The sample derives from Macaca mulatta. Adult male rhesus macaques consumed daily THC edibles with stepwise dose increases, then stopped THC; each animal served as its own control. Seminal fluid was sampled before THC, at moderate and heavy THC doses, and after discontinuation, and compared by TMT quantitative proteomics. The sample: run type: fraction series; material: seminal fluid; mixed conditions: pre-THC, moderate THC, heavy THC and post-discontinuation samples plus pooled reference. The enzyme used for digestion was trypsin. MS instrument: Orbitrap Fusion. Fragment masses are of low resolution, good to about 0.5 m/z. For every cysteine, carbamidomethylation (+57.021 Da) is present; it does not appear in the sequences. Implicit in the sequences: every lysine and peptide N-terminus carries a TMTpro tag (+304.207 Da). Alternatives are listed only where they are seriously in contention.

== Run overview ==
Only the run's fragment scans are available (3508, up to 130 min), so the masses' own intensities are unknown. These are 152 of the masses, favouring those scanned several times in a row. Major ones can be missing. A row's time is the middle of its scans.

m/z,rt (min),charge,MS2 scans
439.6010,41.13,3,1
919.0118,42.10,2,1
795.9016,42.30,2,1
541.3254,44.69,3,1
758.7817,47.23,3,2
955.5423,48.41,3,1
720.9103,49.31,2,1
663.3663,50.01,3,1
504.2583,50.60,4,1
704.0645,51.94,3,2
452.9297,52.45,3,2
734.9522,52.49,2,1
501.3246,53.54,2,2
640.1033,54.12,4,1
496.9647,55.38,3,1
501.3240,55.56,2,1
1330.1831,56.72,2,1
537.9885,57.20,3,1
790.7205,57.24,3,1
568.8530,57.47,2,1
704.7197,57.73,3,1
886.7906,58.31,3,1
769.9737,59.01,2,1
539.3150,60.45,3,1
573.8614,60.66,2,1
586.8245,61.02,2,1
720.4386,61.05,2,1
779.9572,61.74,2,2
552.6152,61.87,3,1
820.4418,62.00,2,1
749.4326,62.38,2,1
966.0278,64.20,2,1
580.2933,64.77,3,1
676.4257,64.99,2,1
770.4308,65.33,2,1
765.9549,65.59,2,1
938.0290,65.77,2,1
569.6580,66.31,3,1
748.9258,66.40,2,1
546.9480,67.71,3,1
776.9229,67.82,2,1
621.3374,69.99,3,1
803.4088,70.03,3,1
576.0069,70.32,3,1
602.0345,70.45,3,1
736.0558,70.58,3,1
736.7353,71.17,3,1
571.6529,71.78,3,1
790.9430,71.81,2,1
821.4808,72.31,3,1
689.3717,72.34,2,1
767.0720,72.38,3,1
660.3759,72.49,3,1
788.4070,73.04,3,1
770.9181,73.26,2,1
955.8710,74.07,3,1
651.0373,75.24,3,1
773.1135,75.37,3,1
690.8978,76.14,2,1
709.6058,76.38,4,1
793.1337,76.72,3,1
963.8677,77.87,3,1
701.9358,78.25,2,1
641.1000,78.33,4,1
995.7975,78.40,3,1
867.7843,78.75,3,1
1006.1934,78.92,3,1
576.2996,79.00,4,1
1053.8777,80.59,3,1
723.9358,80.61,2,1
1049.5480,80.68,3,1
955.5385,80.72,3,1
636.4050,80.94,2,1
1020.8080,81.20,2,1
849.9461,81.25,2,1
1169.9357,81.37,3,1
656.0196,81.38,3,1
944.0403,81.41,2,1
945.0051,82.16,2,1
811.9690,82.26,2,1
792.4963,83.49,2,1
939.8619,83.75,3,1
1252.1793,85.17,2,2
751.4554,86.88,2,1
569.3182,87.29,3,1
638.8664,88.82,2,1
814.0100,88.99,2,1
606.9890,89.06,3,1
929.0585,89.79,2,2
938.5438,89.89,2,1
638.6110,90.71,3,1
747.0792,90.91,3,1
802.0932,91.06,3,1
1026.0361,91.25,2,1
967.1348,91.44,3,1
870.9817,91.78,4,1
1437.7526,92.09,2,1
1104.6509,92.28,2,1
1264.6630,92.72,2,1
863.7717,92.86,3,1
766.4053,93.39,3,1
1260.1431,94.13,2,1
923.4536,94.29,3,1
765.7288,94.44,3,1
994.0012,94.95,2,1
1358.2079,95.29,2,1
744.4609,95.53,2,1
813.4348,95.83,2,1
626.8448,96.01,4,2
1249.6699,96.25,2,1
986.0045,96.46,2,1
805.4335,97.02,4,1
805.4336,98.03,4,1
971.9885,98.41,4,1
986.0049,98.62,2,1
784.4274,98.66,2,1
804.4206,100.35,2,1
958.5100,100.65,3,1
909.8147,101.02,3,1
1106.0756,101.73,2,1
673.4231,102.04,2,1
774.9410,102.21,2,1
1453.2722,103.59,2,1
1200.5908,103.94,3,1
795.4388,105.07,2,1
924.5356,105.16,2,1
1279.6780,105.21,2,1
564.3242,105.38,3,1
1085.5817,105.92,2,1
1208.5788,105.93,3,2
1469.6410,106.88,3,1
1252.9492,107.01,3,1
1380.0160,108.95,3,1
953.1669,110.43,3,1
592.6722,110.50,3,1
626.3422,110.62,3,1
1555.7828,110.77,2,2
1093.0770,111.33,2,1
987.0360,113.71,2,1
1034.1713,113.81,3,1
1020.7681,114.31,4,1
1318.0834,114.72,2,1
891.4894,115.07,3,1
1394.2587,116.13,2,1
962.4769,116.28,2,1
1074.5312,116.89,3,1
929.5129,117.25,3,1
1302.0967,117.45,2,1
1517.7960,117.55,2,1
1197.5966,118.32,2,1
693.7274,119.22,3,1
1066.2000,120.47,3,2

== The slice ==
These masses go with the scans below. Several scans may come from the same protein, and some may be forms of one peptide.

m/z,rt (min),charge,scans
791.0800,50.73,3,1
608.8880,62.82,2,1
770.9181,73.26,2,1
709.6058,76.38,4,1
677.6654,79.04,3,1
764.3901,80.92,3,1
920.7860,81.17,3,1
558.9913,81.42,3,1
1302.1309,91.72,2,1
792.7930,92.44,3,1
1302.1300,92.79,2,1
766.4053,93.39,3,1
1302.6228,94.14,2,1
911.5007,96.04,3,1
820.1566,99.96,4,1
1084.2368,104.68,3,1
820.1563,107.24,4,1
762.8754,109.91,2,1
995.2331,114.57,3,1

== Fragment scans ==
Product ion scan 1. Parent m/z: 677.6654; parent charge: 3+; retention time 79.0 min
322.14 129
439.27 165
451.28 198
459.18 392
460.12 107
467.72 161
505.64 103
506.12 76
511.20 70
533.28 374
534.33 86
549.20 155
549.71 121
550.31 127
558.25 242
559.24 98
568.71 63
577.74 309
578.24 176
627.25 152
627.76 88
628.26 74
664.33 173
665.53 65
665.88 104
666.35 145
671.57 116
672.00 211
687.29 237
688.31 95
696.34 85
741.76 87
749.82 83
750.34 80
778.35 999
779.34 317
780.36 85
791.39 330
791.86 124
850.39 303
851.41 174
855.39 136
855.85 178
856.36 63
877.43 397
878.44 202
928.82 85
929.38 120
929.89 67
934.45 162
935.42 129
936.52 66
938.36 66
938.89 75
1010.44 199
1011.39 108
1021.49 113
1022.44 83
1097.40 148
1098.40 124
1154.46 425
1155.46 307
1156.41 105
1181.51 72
Peaks accounted for:
y2+ 322.14
y3+ 459.18
y3+ iso1 460.12
y7++ 505.64
b7++ 511.20
b2+ 533.28
b2+ iso1 534.33
y8++ 549.20
y4+ 558.25
y4+ iso1 559.24
y9-H2O++ 568.71
y9++ 577.74
y10++ 627.25
b3+ 664.33
b3+ iso1 665.53
parent-H2O+++ 671.57
y5+ 687.29
y5+ iso1 688.31
y12++ 749.82
b4+ 778.35
b4+ iso1 779.34
y6+ 850.39
y6+ iso1 851.41
b12++ 855.85
b5+ 877.43
b5+ iso1 878.44
b13++ 929.38
b6+ 934.45
y7+ 1010.44
y7+ iso1 1011.39
b7+ 1021.49
b7+ iso1 1022.44
y8+ 1097.40
y8+ iso1 1098.40
y9+ 1154.46
y9+ iso1 1155.46
b8+ 1181.51
Proposed peptide: LDMNVGSCYEVHFR (confidence 99%)
Source protein: Serine peptidase inhibitor, Kunitz type 4 (SPINT4, F7E004)

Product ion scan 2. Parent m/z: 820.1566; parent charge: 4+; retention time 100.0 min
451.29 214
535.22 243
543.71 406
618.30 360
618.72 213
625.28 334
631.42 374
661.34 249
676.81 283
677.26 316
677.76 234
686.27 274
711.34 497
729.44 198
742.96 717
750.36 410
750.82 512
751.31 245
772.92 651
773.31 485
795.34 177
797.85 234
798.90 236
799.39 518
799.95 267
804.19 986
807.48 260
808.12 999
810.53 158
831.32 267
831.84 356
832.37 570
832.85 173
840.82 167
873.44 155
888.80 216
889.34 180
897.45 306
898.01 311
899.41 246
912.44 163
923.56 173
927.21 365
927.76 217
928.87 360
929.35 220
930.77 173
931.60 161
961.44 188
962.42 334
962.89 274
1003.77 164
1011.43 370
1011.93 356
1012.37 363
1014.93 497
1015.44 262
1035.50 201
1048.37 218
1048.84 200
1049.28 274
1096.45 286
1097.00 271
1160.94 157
Peaks accounted for:
y1+ 451.29
b2+ 535.22
b7++ 543.71
b8++ 625.28
y14+++ 677.26
y8++ 686.27
y3+ 711.34
y9++ 742.96
y18+++ or y4-NH3+ 831.32
b12++ 840.82
b13++ 897.45
y12++ 928.87
y5+ 1011.43
y14++ 1014.93
y15++ 1096.45
y16++ 1160.94
Proposed peptide: MVHN(deam)GIEYGDMQLICEAYHLM(ox)K (confidence 90%)
Source protein: 6-phosphogluconate dehydrogenase, decarboxylating (PGD, F7GIV7)

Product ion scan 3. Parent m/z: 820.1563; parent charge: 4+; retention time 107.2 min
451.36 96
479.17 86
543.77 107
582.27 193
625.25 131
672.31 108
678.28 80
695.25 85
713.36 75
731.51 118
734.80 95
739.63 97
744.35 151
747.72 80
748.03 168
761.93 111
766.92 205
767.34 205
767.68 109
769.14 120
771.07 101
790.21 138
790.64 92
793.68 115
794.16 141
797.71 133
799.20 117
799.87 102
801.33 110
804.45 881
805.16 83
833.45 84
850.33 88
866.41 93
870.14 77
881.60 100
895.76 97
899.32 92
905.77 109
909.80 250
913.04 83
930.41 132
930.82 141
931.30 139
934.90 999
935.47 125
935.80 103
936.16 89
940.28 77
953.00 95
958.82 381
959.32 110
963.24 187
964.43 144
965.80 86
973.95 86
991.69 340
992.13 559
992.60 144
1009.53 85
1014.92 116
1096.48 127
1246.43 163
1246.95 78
The same precursor as scan 2, but 7 min later. A modification may sit on another residue here, which would move the fragments between the two sites. Recurring here: that scan's b7++, y1+, y14++ and y15++.
Peaks accounted for:
y1+ 451.36
b7++ 543.77
y2+ 582.27
b3+ 672.31
y3+ 695.25
b13++ 905.77
b6-NH3+ 940.28
y14++ 1014.92
y15++ 1096.48
y18++ 1246.43
Proposed peptide: MVHN(deam)GIEYGDM(ox)QLICEAYHLMK (confidence 70%)
Source protein: 6-phosphogluconate dehydrogenase, decarboxylating (PGD, F7GIV7), if the peptide is right

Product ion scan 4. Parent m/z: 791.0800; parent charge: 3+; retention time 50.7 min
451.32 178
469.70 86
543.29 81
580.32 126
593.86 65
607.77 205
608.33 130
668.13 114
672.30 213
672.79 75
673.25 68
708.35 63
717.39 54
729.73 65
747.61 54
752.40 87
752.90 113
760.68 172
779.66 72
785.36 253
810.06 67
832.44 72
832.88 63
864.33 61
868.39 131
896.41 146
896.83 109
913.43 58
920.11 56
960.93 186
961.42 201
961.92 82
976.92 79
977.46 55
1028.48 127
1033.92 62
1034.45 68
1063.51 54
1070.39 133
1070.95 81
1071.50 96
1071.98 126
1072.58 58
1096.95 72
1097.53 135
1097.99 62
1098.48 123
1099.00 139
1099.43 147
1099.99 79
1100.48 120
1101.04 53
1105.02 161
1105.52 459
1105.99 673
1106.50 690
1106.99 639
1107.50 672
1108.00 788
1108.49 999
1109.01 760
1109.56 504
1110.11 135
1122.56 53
Peaks accounted for:
y1+ 451.32
b4++ 543.29
y2+ 580.32
b5++ 607.77
b6++ 672.30
y8++ 717.39
b7++ 752.40
parent-H2O+++ 785.36
b8++ 832.44
y4+ 868.39
b9++ 896.41
b10++ 961.42
y10++ 976.92
y5+ 1028.48
Proposed peptide: NSKFEECCQEK (confidence 90%)
Source protein: Vitamin D-binding protein (GC, F6WR51)

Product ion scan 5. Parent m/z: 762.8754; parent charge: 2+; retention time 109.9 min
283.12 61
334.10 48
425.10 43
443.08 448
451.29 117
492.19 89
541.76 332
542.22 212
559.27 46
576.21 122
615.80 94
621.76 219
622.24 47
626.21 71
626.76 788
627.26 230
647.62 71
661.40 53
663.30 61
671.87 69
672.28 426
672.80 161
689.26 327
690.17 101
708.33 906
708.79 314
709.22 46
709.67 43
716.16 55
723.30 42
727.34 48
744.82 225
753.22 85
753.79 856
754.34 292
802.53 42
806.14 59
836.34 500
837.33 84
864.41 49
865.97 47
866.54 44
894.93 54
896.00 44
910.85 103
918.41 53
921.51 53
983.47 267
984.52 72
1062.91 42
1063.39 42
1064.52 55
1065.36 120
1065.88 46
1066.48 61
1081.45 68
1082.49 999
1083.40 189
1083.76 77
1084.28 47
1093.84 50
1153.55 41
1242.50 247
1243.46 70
Peaks accounted for:
y2+ 283.12
y3-H2O+ 425.10
y3+ 443.08
y4+ 542.22
y5+ 689.26
y5+ iso1 690.17
b4+ 723.30
parent-H2O++ 753.79
b5+ 836.34
b5+ iso1 837.33
b6+ 983.47
b6+ iso1 984.52
b7-H2O+ 1064.52
b7+ 1082.49
b7+ iso1 1083.40
b8+ 1242.50
b8+ iso1 1243.46
Proposed peptide: TAMDIFVCTY (confidence 99%)
Source protein: Vitamin D-binding protein (GC, F6WR51)

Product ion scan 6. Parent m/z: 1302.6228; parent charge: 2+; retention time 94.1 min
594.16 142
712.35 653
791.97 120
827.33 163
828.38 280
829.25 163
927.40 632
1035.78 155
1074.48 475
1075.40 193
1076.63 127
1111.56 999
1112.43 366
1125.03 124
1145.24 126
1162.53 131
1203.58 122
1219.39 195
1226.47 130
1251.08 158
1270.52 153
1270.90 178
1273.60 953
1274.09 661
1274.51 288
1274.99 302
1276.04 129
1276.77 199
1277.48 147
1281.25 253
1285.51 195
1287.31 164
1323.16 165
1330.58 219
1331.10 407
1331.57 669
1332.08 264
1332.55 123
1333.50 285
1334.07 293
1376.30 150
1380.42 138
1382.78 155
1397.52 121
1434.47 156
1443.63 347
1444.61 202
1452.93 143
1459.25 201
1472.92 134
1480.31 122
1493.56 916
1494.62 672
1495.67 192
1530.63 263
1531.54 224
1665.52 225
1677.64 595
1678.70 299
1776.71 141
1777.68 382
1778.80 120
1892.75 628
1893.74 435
Peaks accounted for:
b2+ 594.16
y3+ 712.35
y4+ 827.33
b4+ 828.38
b4+ iso1 829.25
b5+ 927.40
b6+ 1074.48
b6+ iso1 1075.40
y7+ 1111.56
y7+ iso1 1112.43
y8+ 1226.47
y10+ 1443.63
y10+ iso1 1444.61
b10+ 1493.56
b10+ iso1 1494.62
y11+ 1530.63
y11+ iso1 1531.54
y12+ 1677.64
y12+ iso1 1678.70
y13+ 1776.71
b13+ 1777.68
b13+ iso1 1778.80
b14+ 1892.75
b14+ iso1 1893.74
Proposed peptide: CESFVFSGCDGNLN(deam)NFK (confidence 95%); CESFVFSGCDGN(deam)LNNFK (confidence 5%)
The peaks do not settle the modification site.
Source protein: Serine peptidase inhibitor, Kunitz type 4 (SPINT4, F7E004)

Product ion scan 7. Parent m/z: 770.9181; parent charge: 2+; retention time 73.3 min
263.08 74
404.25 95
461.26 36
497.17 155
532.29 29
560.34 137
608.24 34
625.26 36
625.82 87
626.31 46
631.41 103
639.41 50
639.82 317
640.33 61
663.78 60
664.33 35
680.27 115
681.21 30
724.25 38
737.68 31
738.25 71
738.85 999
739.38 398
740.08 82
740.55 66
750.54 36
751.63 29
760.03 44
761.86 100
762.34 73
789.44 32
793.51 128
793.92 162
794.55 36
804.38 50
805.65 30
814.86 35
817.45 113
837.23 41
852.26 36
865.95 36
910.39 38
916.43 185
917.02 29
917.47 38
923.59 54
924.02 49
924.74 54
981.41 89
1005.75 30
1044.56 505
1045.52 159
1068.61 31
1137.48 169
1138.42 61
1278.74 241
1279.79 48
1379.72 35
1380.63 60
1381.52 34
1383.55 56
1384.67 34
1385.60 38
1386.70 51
Peaks accounted for:
y2+ 263.08
b1+ 404.25
b2+ 461.26
y4+ 497.17
a3+ 532.29
b3+ 560.34
y5-NH3+ 608.24
y5+ 625.26
b4+ 631.41
b9++ 639.82
y6+ 724.25
parent-H2O++ 761.86
a5+ 789.44
b5+ 817.45
y7+ 910.39
b6+ 916.43
y8+ 981.41
b7+ 1044.56
b7+ iso1 1045.52
y10+ 1137.48
y10+ iso1 1138.42
b9+ 1278.74
b9+ iso1 1279.79
Proposed peptide: VGVAWVQPHPM(ox) (confidence 99%)
Source protein: Serine protease 22 (PRSS22, A0A1D5R5A4)

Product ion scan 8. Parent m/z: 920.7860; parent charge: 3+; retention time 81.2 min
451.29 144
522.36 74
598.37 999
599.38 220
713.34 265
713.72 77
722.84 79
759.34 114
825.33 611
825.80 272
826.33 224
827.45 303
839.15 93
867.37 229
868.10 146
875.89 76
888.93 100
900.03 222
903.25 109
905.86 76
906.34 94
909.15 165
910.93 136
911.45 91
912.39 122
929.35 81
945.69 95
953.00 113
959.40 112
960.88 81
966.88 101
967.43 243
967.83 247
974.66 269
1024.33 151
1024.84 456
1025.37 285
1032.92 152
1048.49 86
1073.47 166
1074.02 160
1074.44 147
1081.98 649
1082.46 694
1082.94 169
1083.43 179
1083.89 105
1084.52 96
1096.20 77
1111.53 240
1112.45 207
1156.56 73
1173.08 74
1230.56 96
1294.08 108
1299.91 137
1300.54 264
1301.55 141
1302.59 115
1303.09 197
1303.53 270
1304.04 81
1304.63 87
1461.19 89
Relative to scan 6, the neutral mass is about 156.11 Da heavier. Shared peaks include scan 6's y4+ and y7+. Moved by the same mass: that scan's b6+ to 1230.56 (b7+ here).
Peaks accounted for:
y1+ 451.29
y2+ 598.37
y2+ iso1 599.38
y3+ 713.34
y10++ 722.84
b11++ 825.33
y4+ 827.45
y13++ 888.93
b13++ 910.93
b14++ or b5-NH3+ 967.43
b15++ 1024.84
b16++ 1082.46
y7+ 1111.53
y7+ iso1 1112.45
b7+ 1230.56
b8-NH3+ 1300.54
b8-NH3+ iso1 1301.55
Proposed peptide: RCESFVFSGCDGNLNN(deam)FK (confidence 95%)
Source protein: Serine peptidase inhibitor, Kunitz type 4 (SPINT4, F7E004)

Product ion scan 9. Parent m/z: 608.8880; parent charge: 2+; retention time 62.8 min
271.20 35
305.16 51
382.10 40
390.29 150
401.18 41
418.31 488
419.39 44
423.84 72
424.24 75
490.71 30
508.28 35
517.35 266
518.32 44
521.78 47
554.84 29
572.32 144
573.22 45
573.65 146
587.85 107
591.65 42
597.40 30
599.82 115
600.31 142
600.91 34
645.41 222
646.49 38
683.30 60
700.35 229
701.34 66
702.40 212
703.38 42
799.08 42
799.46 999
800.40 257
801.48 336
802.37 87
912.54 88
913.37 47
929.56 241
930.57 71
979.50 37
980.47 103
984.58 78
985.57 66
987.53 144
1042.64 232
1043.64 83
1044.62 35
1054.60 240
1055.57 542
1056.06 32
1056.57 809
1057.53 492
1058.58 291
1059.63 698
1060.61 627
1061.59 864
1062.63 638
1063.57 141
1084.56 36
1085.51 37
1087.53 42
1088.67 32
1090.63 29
Peaks accounted for:
y2-NH3+ 271.20
a1+ 390.29
b1+ 418.31
b1+ iso1 419.39
b2+ 517.35
b2+ iso1 518.32
y5+ 572.32
y5+ iso1 573.22
parent-H2O++ 599.82
b3+ 645.41
b3+ iso1 646.49
y6-NH3+ 683.30
y6+ 700.35
y6+ iso1 701.34
b4+ 702.40
b4+ iso1 703.38
y7+ 799.46
y7+ iso1 800.40
b5+ 801.48
b5+ iso1 802.37
b6-NH3+ 912.54
b6-NH3+ iso1 913.37
b6+ 929.56
b6+ iso1 930.57
b7+ 1042.64
b7+ iso1 1043.64
Proposed peptide: IVQGVQLR (confidence 99%)
Source protein: Serine protease 22 (PRSS22, A0A1D5R5A4)

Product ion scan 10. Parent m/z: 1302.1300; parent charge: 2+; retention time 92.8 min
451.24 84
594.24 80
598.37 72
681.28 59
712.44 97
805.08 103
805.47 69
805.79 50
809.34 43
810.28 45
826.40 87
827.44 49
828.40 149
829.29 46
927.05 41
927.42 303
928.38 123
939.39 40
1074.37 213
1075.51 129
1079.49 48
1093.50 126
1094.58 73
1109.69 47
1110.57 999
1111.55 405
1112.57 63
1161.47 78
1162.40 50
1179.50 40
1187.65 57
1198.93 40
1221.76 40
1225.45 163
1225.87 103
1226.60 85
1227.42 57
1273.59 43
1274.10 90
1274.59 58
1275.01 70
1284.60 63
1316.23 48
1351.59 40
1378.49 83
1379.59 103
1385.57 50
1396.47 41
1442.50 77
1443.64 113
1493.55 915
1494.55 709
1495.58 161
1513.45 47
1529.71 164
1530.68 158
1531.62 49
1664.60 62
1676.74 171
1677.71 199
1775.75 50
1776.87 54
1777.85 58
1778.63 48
Compared with scan 6, this peptide measures about 0.99 Da lighter. The peaks in common include that scan's b2+, b4+, b5+, b6+, b10+ and y3+.
Peaks accounted for:
y1+ 451.24
b2+ 594.24
y2+ 598.37
b3+ 681.28
y3+ 712.44
y4-NH3+ 809.34
b4-H2O+ 810.28
y4+ 826.40
y4+ iso1 827.44
b4+ 828.40
b4+ iso1 829.29
b5+ 927.42
b5+ iso1 928.38
y5+ 939.39
b6+ 1074.37
b6+ iso1 1075.51
y7-NH3+ 1093.50
y7-NH3+ iso1 1094.58
y7+ 1110.57
y7+ iso1 1111.55
b7+ 1161.47
b7+ iso1 1162.40
y8+ 1225.45
b9+ 1378.49
y9+ 1385.57
b10+ 1493.55
b10+ iso1 1494.55
y11+ 1529.71
y11+ iso1 1530.68
b12+ 1664.60
y12+ 1676.74
y12+ iso1 1677.71
y13+ 1775.75
y13+ iso1 1776.87
Proposed peptide: CESFVFSGCDGNLNNFK (confidence 99%)
Source protein: Serine peptidase inhibitor, Kunitz type 4 (SPINT4, F7E004)

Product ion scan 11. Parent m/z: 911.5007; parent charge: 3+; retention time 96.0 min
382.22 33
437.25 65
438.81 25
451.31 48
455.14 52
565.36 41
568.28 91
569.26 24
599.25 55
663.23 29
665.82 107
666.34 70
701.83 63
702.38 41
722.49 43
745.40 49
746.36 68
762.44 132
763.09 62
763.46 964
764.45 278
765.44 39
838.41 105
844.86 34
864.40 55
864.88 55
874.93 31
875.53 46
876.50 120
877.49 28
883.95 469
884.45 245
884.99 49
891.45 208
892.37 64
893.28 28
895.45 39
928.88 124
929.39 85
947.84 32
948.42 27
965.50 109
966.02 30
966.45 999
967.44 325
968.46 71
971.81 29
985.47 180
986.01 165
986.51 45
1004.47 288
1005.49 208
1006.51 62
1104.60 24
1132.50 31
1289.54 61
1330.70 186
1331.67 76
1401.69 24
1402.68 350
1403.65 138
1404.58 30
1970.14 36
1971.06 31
Peaks accounted for:
y4++ 382.22
y5++ 438.81
y1+ 451.31
y2+ 565.36
b2+ 599.25
y9++ 665.82
y3+ 666.34
b10++ 701.83
y10++ 722.49
y4-H2O+ 745.40
y4-NH3+ 746.36
y4+ 763.46
y4+ iso1 764.45
b5+ 838.41
b13++ 864.40
y13-H2O++ 874.93
y5+ 876.50
y5+ iso1 877.49
y13++ 883.95
b14++ 928.88
y14++ 947.84
b6-H2O+ 948.42
b6+ 966.45
b6+ iso1 967.44
b15++ 985.47
y6+ 1005.49
y6+ iso1 1006.51
y7+ 1104.60
b9+ 1289.54
y9+ 1330.70
y9+ iso1 1331.67
b10+ 1402.68
b10+ iso1 1403.65
Proposed peptide: FM(ox)PAAQPPELPEVELPTNK (confidence 99%)
Source protein: Vitamin D-binding protein (GC, F6WR51)

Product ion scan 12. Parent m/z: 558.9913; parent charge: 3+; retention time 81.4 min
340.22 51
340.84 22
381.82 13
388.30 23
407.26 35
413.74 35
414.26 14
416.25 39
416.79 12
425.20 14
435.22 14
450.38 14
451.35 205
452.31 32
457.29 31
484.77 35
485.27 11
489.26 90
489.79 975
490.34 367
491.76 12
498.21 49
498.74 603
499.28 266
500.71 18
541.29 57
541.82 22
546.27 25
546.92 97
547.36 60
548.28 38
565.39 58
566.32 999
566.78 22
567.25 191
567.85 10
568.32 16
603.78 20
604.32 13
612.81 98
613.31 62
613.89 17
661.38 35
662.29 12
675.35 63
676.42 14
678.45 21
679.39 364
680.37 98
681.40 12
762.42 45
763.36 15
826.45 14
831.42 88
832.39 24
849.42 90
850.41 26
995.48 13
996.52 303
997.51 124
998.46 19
Peaks accounted for:
y3++ 340.22
y4++ 413.74
b5-H2O++ 416.25
y1+ 451.35
y1+ iso1 452.31
y5++ 457.29
b6-H2O++ 489.79
b6++ 498.74
b7-H2O++ 546.27
y2+ 566.32
b8-H2O++ 603.78
b8++ or y8-H2O++ 612.81
y3-H2O+ 661.38
y3-H2O+ iso1 662.29
b3+ 675.35
b3+ iso1 676.42
y3+ 679.39
y3+ iso1 680.37
b4+ 762.42
b4+ iso1 763.36
y4+ 826.45
b5-H2O+ 831.42
b5+ 849.42
b5+ iso1 850.41
b6+ 996.52
b6+ iso1 997.51
Proposed peptide: QELSSFIDK (confidence 99%)
Source protein: Vitamin D-binding protein (GC, F6WR51)

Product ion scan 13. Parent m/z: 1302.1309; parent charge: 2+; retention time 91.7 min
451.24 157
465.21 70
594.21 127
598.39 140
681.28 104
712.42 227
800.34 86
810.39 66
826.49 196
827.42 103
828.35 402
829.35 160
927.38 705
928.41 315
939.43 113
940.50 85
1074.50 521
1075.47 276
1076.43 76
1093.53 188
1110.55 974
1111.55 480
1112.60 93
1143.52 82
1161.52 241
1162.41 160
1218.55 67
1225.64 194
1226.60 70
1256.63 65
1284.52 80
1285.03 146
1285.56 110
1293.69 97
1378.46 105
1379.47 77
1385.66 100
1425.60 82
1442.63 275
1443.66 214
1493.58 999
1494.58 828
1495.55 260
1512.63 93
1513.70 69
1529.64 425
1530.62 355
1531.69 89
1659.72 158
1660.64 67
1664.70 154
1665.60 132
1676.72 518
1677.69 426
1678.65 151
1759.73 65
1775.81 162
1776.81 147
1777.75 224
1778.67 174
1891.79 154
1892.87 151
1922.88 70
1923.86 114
The same precursor as scan 10. The peaks in common include scan 10's y4+, y5+, y7+, y8+, y9+, y11+, y12+ and y13+.
Peaks accounted for:
y1+ 451.24
b1+ 465.21
b2+ 594.21
y2+ 598.39
b3+ 681.28
y3+ 712.42
a4+ 800.34
b4-H2O+ 810.39
y4+ 826.49
y4+ iso1 827.42
b4+ 828.35
b4+ iso1 829.35
b5+ 927.38
b5+ iso1 928.41
y5+ 939.43
y5+ iso1 940.50
b6+ 1074.50
b6+ iso1 1075.47
y7-NH3+ 1093.53
y7+ 1110.55
y7+ iso1 1111.55
b7-H2O+ 1143.52
b7+ 1161.52
b7+ iso1 1162.41
b8+ 1218.55
y8+ 1225.64
y8+ iso1 1226.60
b9+ 1378.46
b9+ iso1 1379.47
y9+ 1385.66
y10-NH3+ 1425.60
y10+ 1442.63
y10+ iso1 1443.66
b10+ 1493.58
b10+ iso1 1494.58
y11-NH3+ 1512.63
y11-NH3+ iso1 1513.70
y11+ 1529.64
y11+ iso1 1530.62
y12-NH3+ 1659.72
y12-NH3+ iso1 1660.64
b12+ 1664.70
b12+ iso1 1665.60
y12+ 1676.72
y12+ iso1 1677.69
b13-H2O+ 1759.73
y13+ 1775.81
y13+ iso1 1776.81
b13+ 1777.75
b13+ iso1 1778.67
b14+ 1891.79
b14+ iso1 1892.87
y14+ 1922.88
Proposed peptide: CESFVFSGCDGNLNNFK (confidence 99%)
Source protein: Serine peptidase inhibitor, Kunitz type 4 (SPINT4, F7E004)

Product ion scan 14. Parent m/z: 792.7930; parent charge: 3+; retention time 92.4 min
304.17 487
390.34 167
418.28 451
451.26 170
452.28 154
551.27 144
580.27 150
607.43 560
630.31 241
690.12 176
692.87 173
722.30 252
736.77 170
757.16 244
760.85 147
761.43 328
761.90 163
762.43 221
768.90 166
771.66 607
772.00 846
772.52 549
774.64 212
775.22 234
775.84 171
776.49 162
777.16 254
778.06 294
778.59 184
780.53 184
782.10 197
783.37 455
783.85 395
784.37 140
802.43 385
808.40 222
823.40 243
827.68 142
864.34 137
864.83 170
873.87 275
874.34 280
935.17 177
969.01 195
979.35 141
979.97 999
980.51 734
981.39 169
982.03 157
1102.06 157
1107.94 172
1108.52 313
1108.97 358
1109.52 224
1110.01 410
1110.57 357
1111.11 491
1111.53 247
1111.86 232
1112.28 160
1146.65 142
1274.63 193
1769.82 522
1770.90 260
Peaks accounted for:
y2++ 304.17
a1+ 390.34
b1+ 418.28
y2+ 607.43
b3+ 630.31
y3+ or b11++ 722.30
b12++ 778.59
b5+ 802.43
y13++ 874.34
y15++ 979.97
b15++ 1102.06
b14+ 1769.82
b14+ iso1 1770.90
Proposed peptide: LPDATPTELAELVN(deam)KR (confidence 45%)
Source protein: Vitamin D-binding protein (GC, F6WR51), if the peptide is right

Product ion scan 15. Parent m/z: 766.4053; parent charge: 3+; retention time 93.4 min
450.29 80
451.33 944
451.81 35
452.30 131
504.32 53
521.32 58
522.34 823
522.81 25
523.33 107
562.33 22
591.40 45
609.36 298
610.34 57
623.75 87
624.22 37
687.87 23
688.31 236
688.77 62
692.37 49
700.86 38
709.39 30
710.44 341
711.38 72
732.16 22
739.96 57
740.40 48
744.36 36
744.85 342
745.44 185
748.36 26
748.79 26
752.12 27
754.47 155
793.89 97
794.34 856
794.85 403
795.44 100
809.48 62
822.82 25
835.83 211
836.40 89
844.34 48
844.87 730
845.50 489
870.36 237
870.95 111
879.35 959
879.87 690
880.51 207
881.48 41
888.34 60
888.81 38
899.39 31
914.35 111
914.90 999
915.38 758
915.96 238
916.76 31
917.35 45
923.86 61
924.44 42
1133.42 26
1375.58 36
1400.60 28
Peaks accounted for:
y1+ 451.33
y2-H2O+ 504.32
y2+ 522.34
y3-H2O+ 591.40
y3+ 609.36
y3+ iso1 610.34
b8++ 623.75
b9++ 688.31
y4-H2O+ 692.37
y4+ 710.44
y4+ iso1 711.38
b10++ 744.85
b4+ 754.47
b11++ 794.34
y5+ 809.48
b12-H2O++ 835.83
b12++ 844.87
b13-H2O++ 879.35
b13++ 888.34
b5-H2O+ 899.39
b14-H2O++ 914.90
b5+ 917.35
b14++ 923.86
b7+ 1133.42
b9+ 1375.58
Proposed peptide: MCASYSELELVTSAK (confidence 99%)
Source protein: Dipeptidase (EGK_12917, A0A8J8XBJ6)

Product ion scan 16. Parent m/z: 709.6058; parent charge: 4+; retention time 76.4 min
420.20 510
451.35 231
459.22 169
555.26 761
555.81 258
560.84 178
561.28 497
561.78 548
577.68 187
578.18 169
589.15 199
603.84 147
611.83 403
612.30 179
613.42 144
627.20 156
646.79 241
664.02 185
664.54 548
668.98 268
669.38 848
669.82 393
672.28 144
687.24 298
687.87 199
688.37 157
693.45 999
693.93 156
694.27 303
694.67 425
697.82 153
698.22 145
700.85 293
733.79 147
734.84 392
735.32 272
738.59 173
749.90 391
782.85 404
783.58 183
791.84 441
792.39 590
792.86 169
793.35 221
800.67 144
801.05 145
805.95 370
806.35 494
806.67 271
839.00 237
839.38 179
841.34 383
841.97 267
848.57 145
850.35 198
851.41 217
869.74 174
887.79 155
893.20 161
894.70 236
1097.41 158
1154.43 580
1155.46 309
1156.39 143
Relative to scan 1, the neutral mass is about 804.42 Da heavier. Recurring here: scan 1's y3+, y5+, y6+, y8+, y9+, y9++, y10++ and y12++.
Peaks accounted for:
b1+ 420.20
y3+ 459.22
b4++ 555.26
y9++ 577.68
b5++ 611.83
y10++ 627.20
b6++ 669.38
y5+ 687.24
b7++ 734.84
y12++ 749.90
b8++ 791.84
y17+++ 806.35
b9++ 841.34
y6+ 850.35
y8+ 1097.41
y9+ 1154.43
y9+ iso1 1155.46
Proposed peptide: DPCKLDMNVGSCYEVHFR (confidence 99%)
Source protein: Serine peptidase inhibitor, Kunitz type 4 (SPINT4, F7E004)

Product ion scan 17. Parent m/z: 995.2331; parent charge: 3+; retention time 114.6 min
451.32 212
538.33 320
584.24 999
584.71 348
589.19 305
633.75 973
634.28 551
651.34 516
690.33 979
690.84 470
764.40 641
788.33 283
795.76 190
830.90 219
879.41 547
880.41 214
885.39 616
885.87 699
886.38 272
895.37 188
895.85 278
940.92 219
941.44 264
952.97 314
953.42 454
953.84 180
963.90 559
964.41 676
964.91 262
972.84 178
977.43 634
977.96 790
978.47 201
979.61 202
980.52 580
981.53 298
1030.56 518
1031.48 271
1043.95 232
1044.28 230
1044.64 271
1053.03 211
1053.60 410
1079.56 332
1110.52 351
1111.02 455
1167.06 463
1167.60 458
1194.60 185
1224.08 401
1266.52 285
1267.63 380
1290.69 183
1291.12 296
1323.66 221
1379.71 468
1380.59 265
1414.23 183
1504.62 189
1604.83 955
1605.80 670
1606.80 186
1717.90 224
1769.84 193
Peaks accounted for:
y1+ 451.32
y2+ 538.33
b8++ 584.71
b9++ 633.75
y3+ 651.34
b10++ 690.33
y4+ 764.40
b5+ 788.33
b12++ 795.76
b13++ 830.90
y5+ 879.41
y5+ iso1 880.41
b14++ 895.85
b15++ 953.42
y15++ 977.96
y6+ 980.52
y6+ iso1 981.53
b7+ 1030.56
b7+ iso1 1031.48
b17-H2O++ 1043.95
b17++ 1053.03
y7+ 1079.56
b18++ 1111.02
b19++ 1167.06
b8+ 1167.60
y8+ 1194.60
b20++ 1224.08
b9+ 1266.52
b21++ 1267.63
y21++ 1291.12
y9+ 1323.66
b10+ 1379.71
b10+ iso1 1380.59
y12+ 1604.83
y12+ iso1 1605.80
y13+ 1717.90
Proposed peptide: VPTADLEHVLPLAEDVTN(deam)ILSK (confidence 98%)
Source protein: Vitamin D-binding protein (GC, F6WR51)

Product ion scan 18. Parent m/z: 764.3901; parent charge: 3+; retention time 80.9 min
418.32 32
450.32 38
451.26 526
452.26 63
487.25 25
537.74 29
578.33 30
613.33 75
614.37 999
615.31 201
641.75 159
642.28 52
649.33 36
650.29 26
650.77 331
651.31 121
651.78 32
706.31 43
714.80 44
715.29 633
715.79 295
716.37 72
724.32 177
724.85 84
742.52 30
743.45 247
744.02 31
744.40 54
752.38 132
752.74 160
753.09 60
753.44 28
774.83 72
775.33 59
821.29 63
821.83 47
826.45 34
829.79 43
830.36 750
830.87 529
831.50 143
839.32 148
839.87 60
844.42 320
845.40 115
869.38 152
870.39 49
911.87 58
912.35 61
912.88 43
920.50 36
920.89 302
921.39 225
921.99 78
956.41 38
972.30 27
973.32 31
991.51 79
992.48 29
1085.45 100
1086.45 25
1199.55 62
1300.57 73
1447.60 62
Peaks accounted for:
b1+ 418.32
y1+ 451.26
y1+ iso1 452.26
b2+ 578.33
y2+ 614.37
y2+ iso1 615.31
b9-H2O++ 641.75
b3+ 649.33
b9++ 650.77
b4+ 706.31
b10-H2O++ 715.29
b10++ 724.32
y3+ 743.45
b11++ 774.83
y11++ 821.83
y4-H2O+ 826.45
b12-H2O++ 830.36
b12++ 839.32
y4+ 844.42
y4+ iso1 845.40
b5+ 869.38
b5+ iso1 870.39
b13-H2O++ 911.87
b13++ 920.89
b6+ 956.41
y5+ 991.51
y5+ iso1 992.48
b7+ 1085.45
b7+ iso1 1086.45
b8+ 1199.55
b9+ 1300.57
b10+ 1447.60
Proposed peptide: LCAGYSENTFTEYK (confidence 99%)
Source protein: Vitamin D-binding protein (GC, F6WR51)

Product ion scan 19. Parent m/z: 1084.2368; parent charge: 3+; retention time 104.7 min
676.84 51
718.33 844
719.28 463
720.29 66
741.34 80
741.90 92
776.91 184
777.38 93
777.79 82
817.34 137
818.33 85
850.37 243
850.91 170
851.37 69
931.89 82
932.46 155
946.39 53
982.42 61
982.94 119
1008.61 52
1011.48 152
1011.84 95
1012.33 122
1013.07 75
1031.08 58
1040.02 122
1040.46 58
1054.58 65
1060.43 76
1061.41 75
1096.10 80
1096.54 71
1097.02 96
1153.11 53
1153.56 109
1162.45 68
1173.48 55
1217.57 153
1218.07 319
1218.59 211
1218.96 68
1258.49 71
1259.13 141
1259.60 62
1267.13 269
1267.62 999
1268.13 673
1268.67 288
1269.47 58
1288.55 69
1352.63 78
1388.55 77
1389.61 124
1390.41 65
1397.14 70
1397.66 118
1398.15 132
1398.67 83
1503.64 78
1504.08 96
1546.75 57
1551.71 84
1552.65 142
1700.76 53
Peaks accounted for:
b6++ 676.84
y6+ 718.33
y6+ iso1 719.28
b7++ 741.90
b8++ 777.38
y7+ 817.34
y7+ iso1 818.33
b9++ 850.91
b10++ 932.46
y8+ 946.39
b11++ 982.94
b12++ 1040.02
y9+ 1060.43
b13++ 1096.10
b14++ 1153.56
y10+ 1173.48
b15++ 1218.07
b16++ 1267.62
b6+ 1352.63
y12+ 1388.55
b18++ 1397.66
y13+ 1551.71
b8+ 1552.65
Proposed peptide: KEPFELEAFYTNLNEVPYPDAR (confidence 99%)
Source protein: Heat shock 70 kDa protein 4L (HSPA4L, A0A1D5R641)

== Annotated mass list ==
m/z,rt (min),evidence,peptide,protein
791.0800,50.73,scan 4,NSKFEECCQEK,Vitamin D-binding protein (F6WR51)
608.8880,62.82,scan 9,IVQGVQLR,PRSS22
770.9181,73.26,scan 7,VGVAWVQPHPM(ox),PRSS22
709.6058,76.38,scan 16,DPCKLDMNVGSCYEVHFR,SPINT4
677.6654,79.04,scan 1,LDMNVGSCYEVHFR,SPINT4
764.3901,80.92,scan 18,LCAGYSENTFTEYK,Vitamin D-binding protein (F6WR51)
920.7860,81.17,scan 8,RCESFVFSGCDGNLNN(deam)FK,SPINT4
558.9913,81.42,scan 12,QELSSFIDK,Vitamin D-binding protein (F6WR51)
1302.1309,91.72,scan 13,CESFVFSGCDGNLNNFK,SPINT4
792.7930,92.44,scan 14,LPDATPTELAELVN(deam)KR (only a guess),"Vitamin D-binding protein (F6WR51), if the peptide is right"
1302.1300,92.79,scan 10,CESFVFSGCDGNLNNFK,SPINT4
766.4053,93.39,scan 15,MCASYSELELVTSAK,Dipeptidase (A0A8J8XBJ6)
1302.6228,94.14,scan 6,CESFVFSGCDGNLN(deam)NFK (site uncertain),SPINT4
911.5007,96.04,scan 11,FM(ox)PAAQPPELPEVELPTNK,Vitamin D-binding protein (F6WR51)
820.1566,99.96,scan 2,MVHN(deam)GIEYGDMQLICEAYHLM(ox)K,PGD
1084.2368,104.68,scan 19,KEPFELEAFYTNLNEVPYPDAR,HSPA4L
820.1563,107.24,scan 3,MVHN(deam)GIEYGDM(ox)QLICEAYHLMK (uncertain),"PGD, if the peptide is right"
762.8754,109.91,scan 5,TAMDIFVCTY,Vitamin D-binding protein (F6WR51)
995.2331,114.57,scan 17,VPTADLEHVLPLAEDVTN(deam)ILSK,Vitamin D-binding protein (F6WR51)

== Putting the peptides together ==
- Scans 1, 6, 8, 10, 13 and 16: 4 peptides of Serine peptidase inhibitor, Kunitz type 4 (SPINT4, F7E004). These scans cover residues 39-56 and 65-82 of its 101 residues.
- Scans 4, 5, 11, 12, 17 and 18: 6 peptides of Vitamin D-binding protein (GC, F6WR51). These scans cover residues 259-280, 309-348, 410-418 and 422-435 of its 509 residues. Scan 14 may belong here too.
- Scans 7 and 9: 2 peptides of Serine protease 22 (PRSS22, A0A1D5R5A4). These scans cover residues 227-237 and 394-401 of its 423 residues.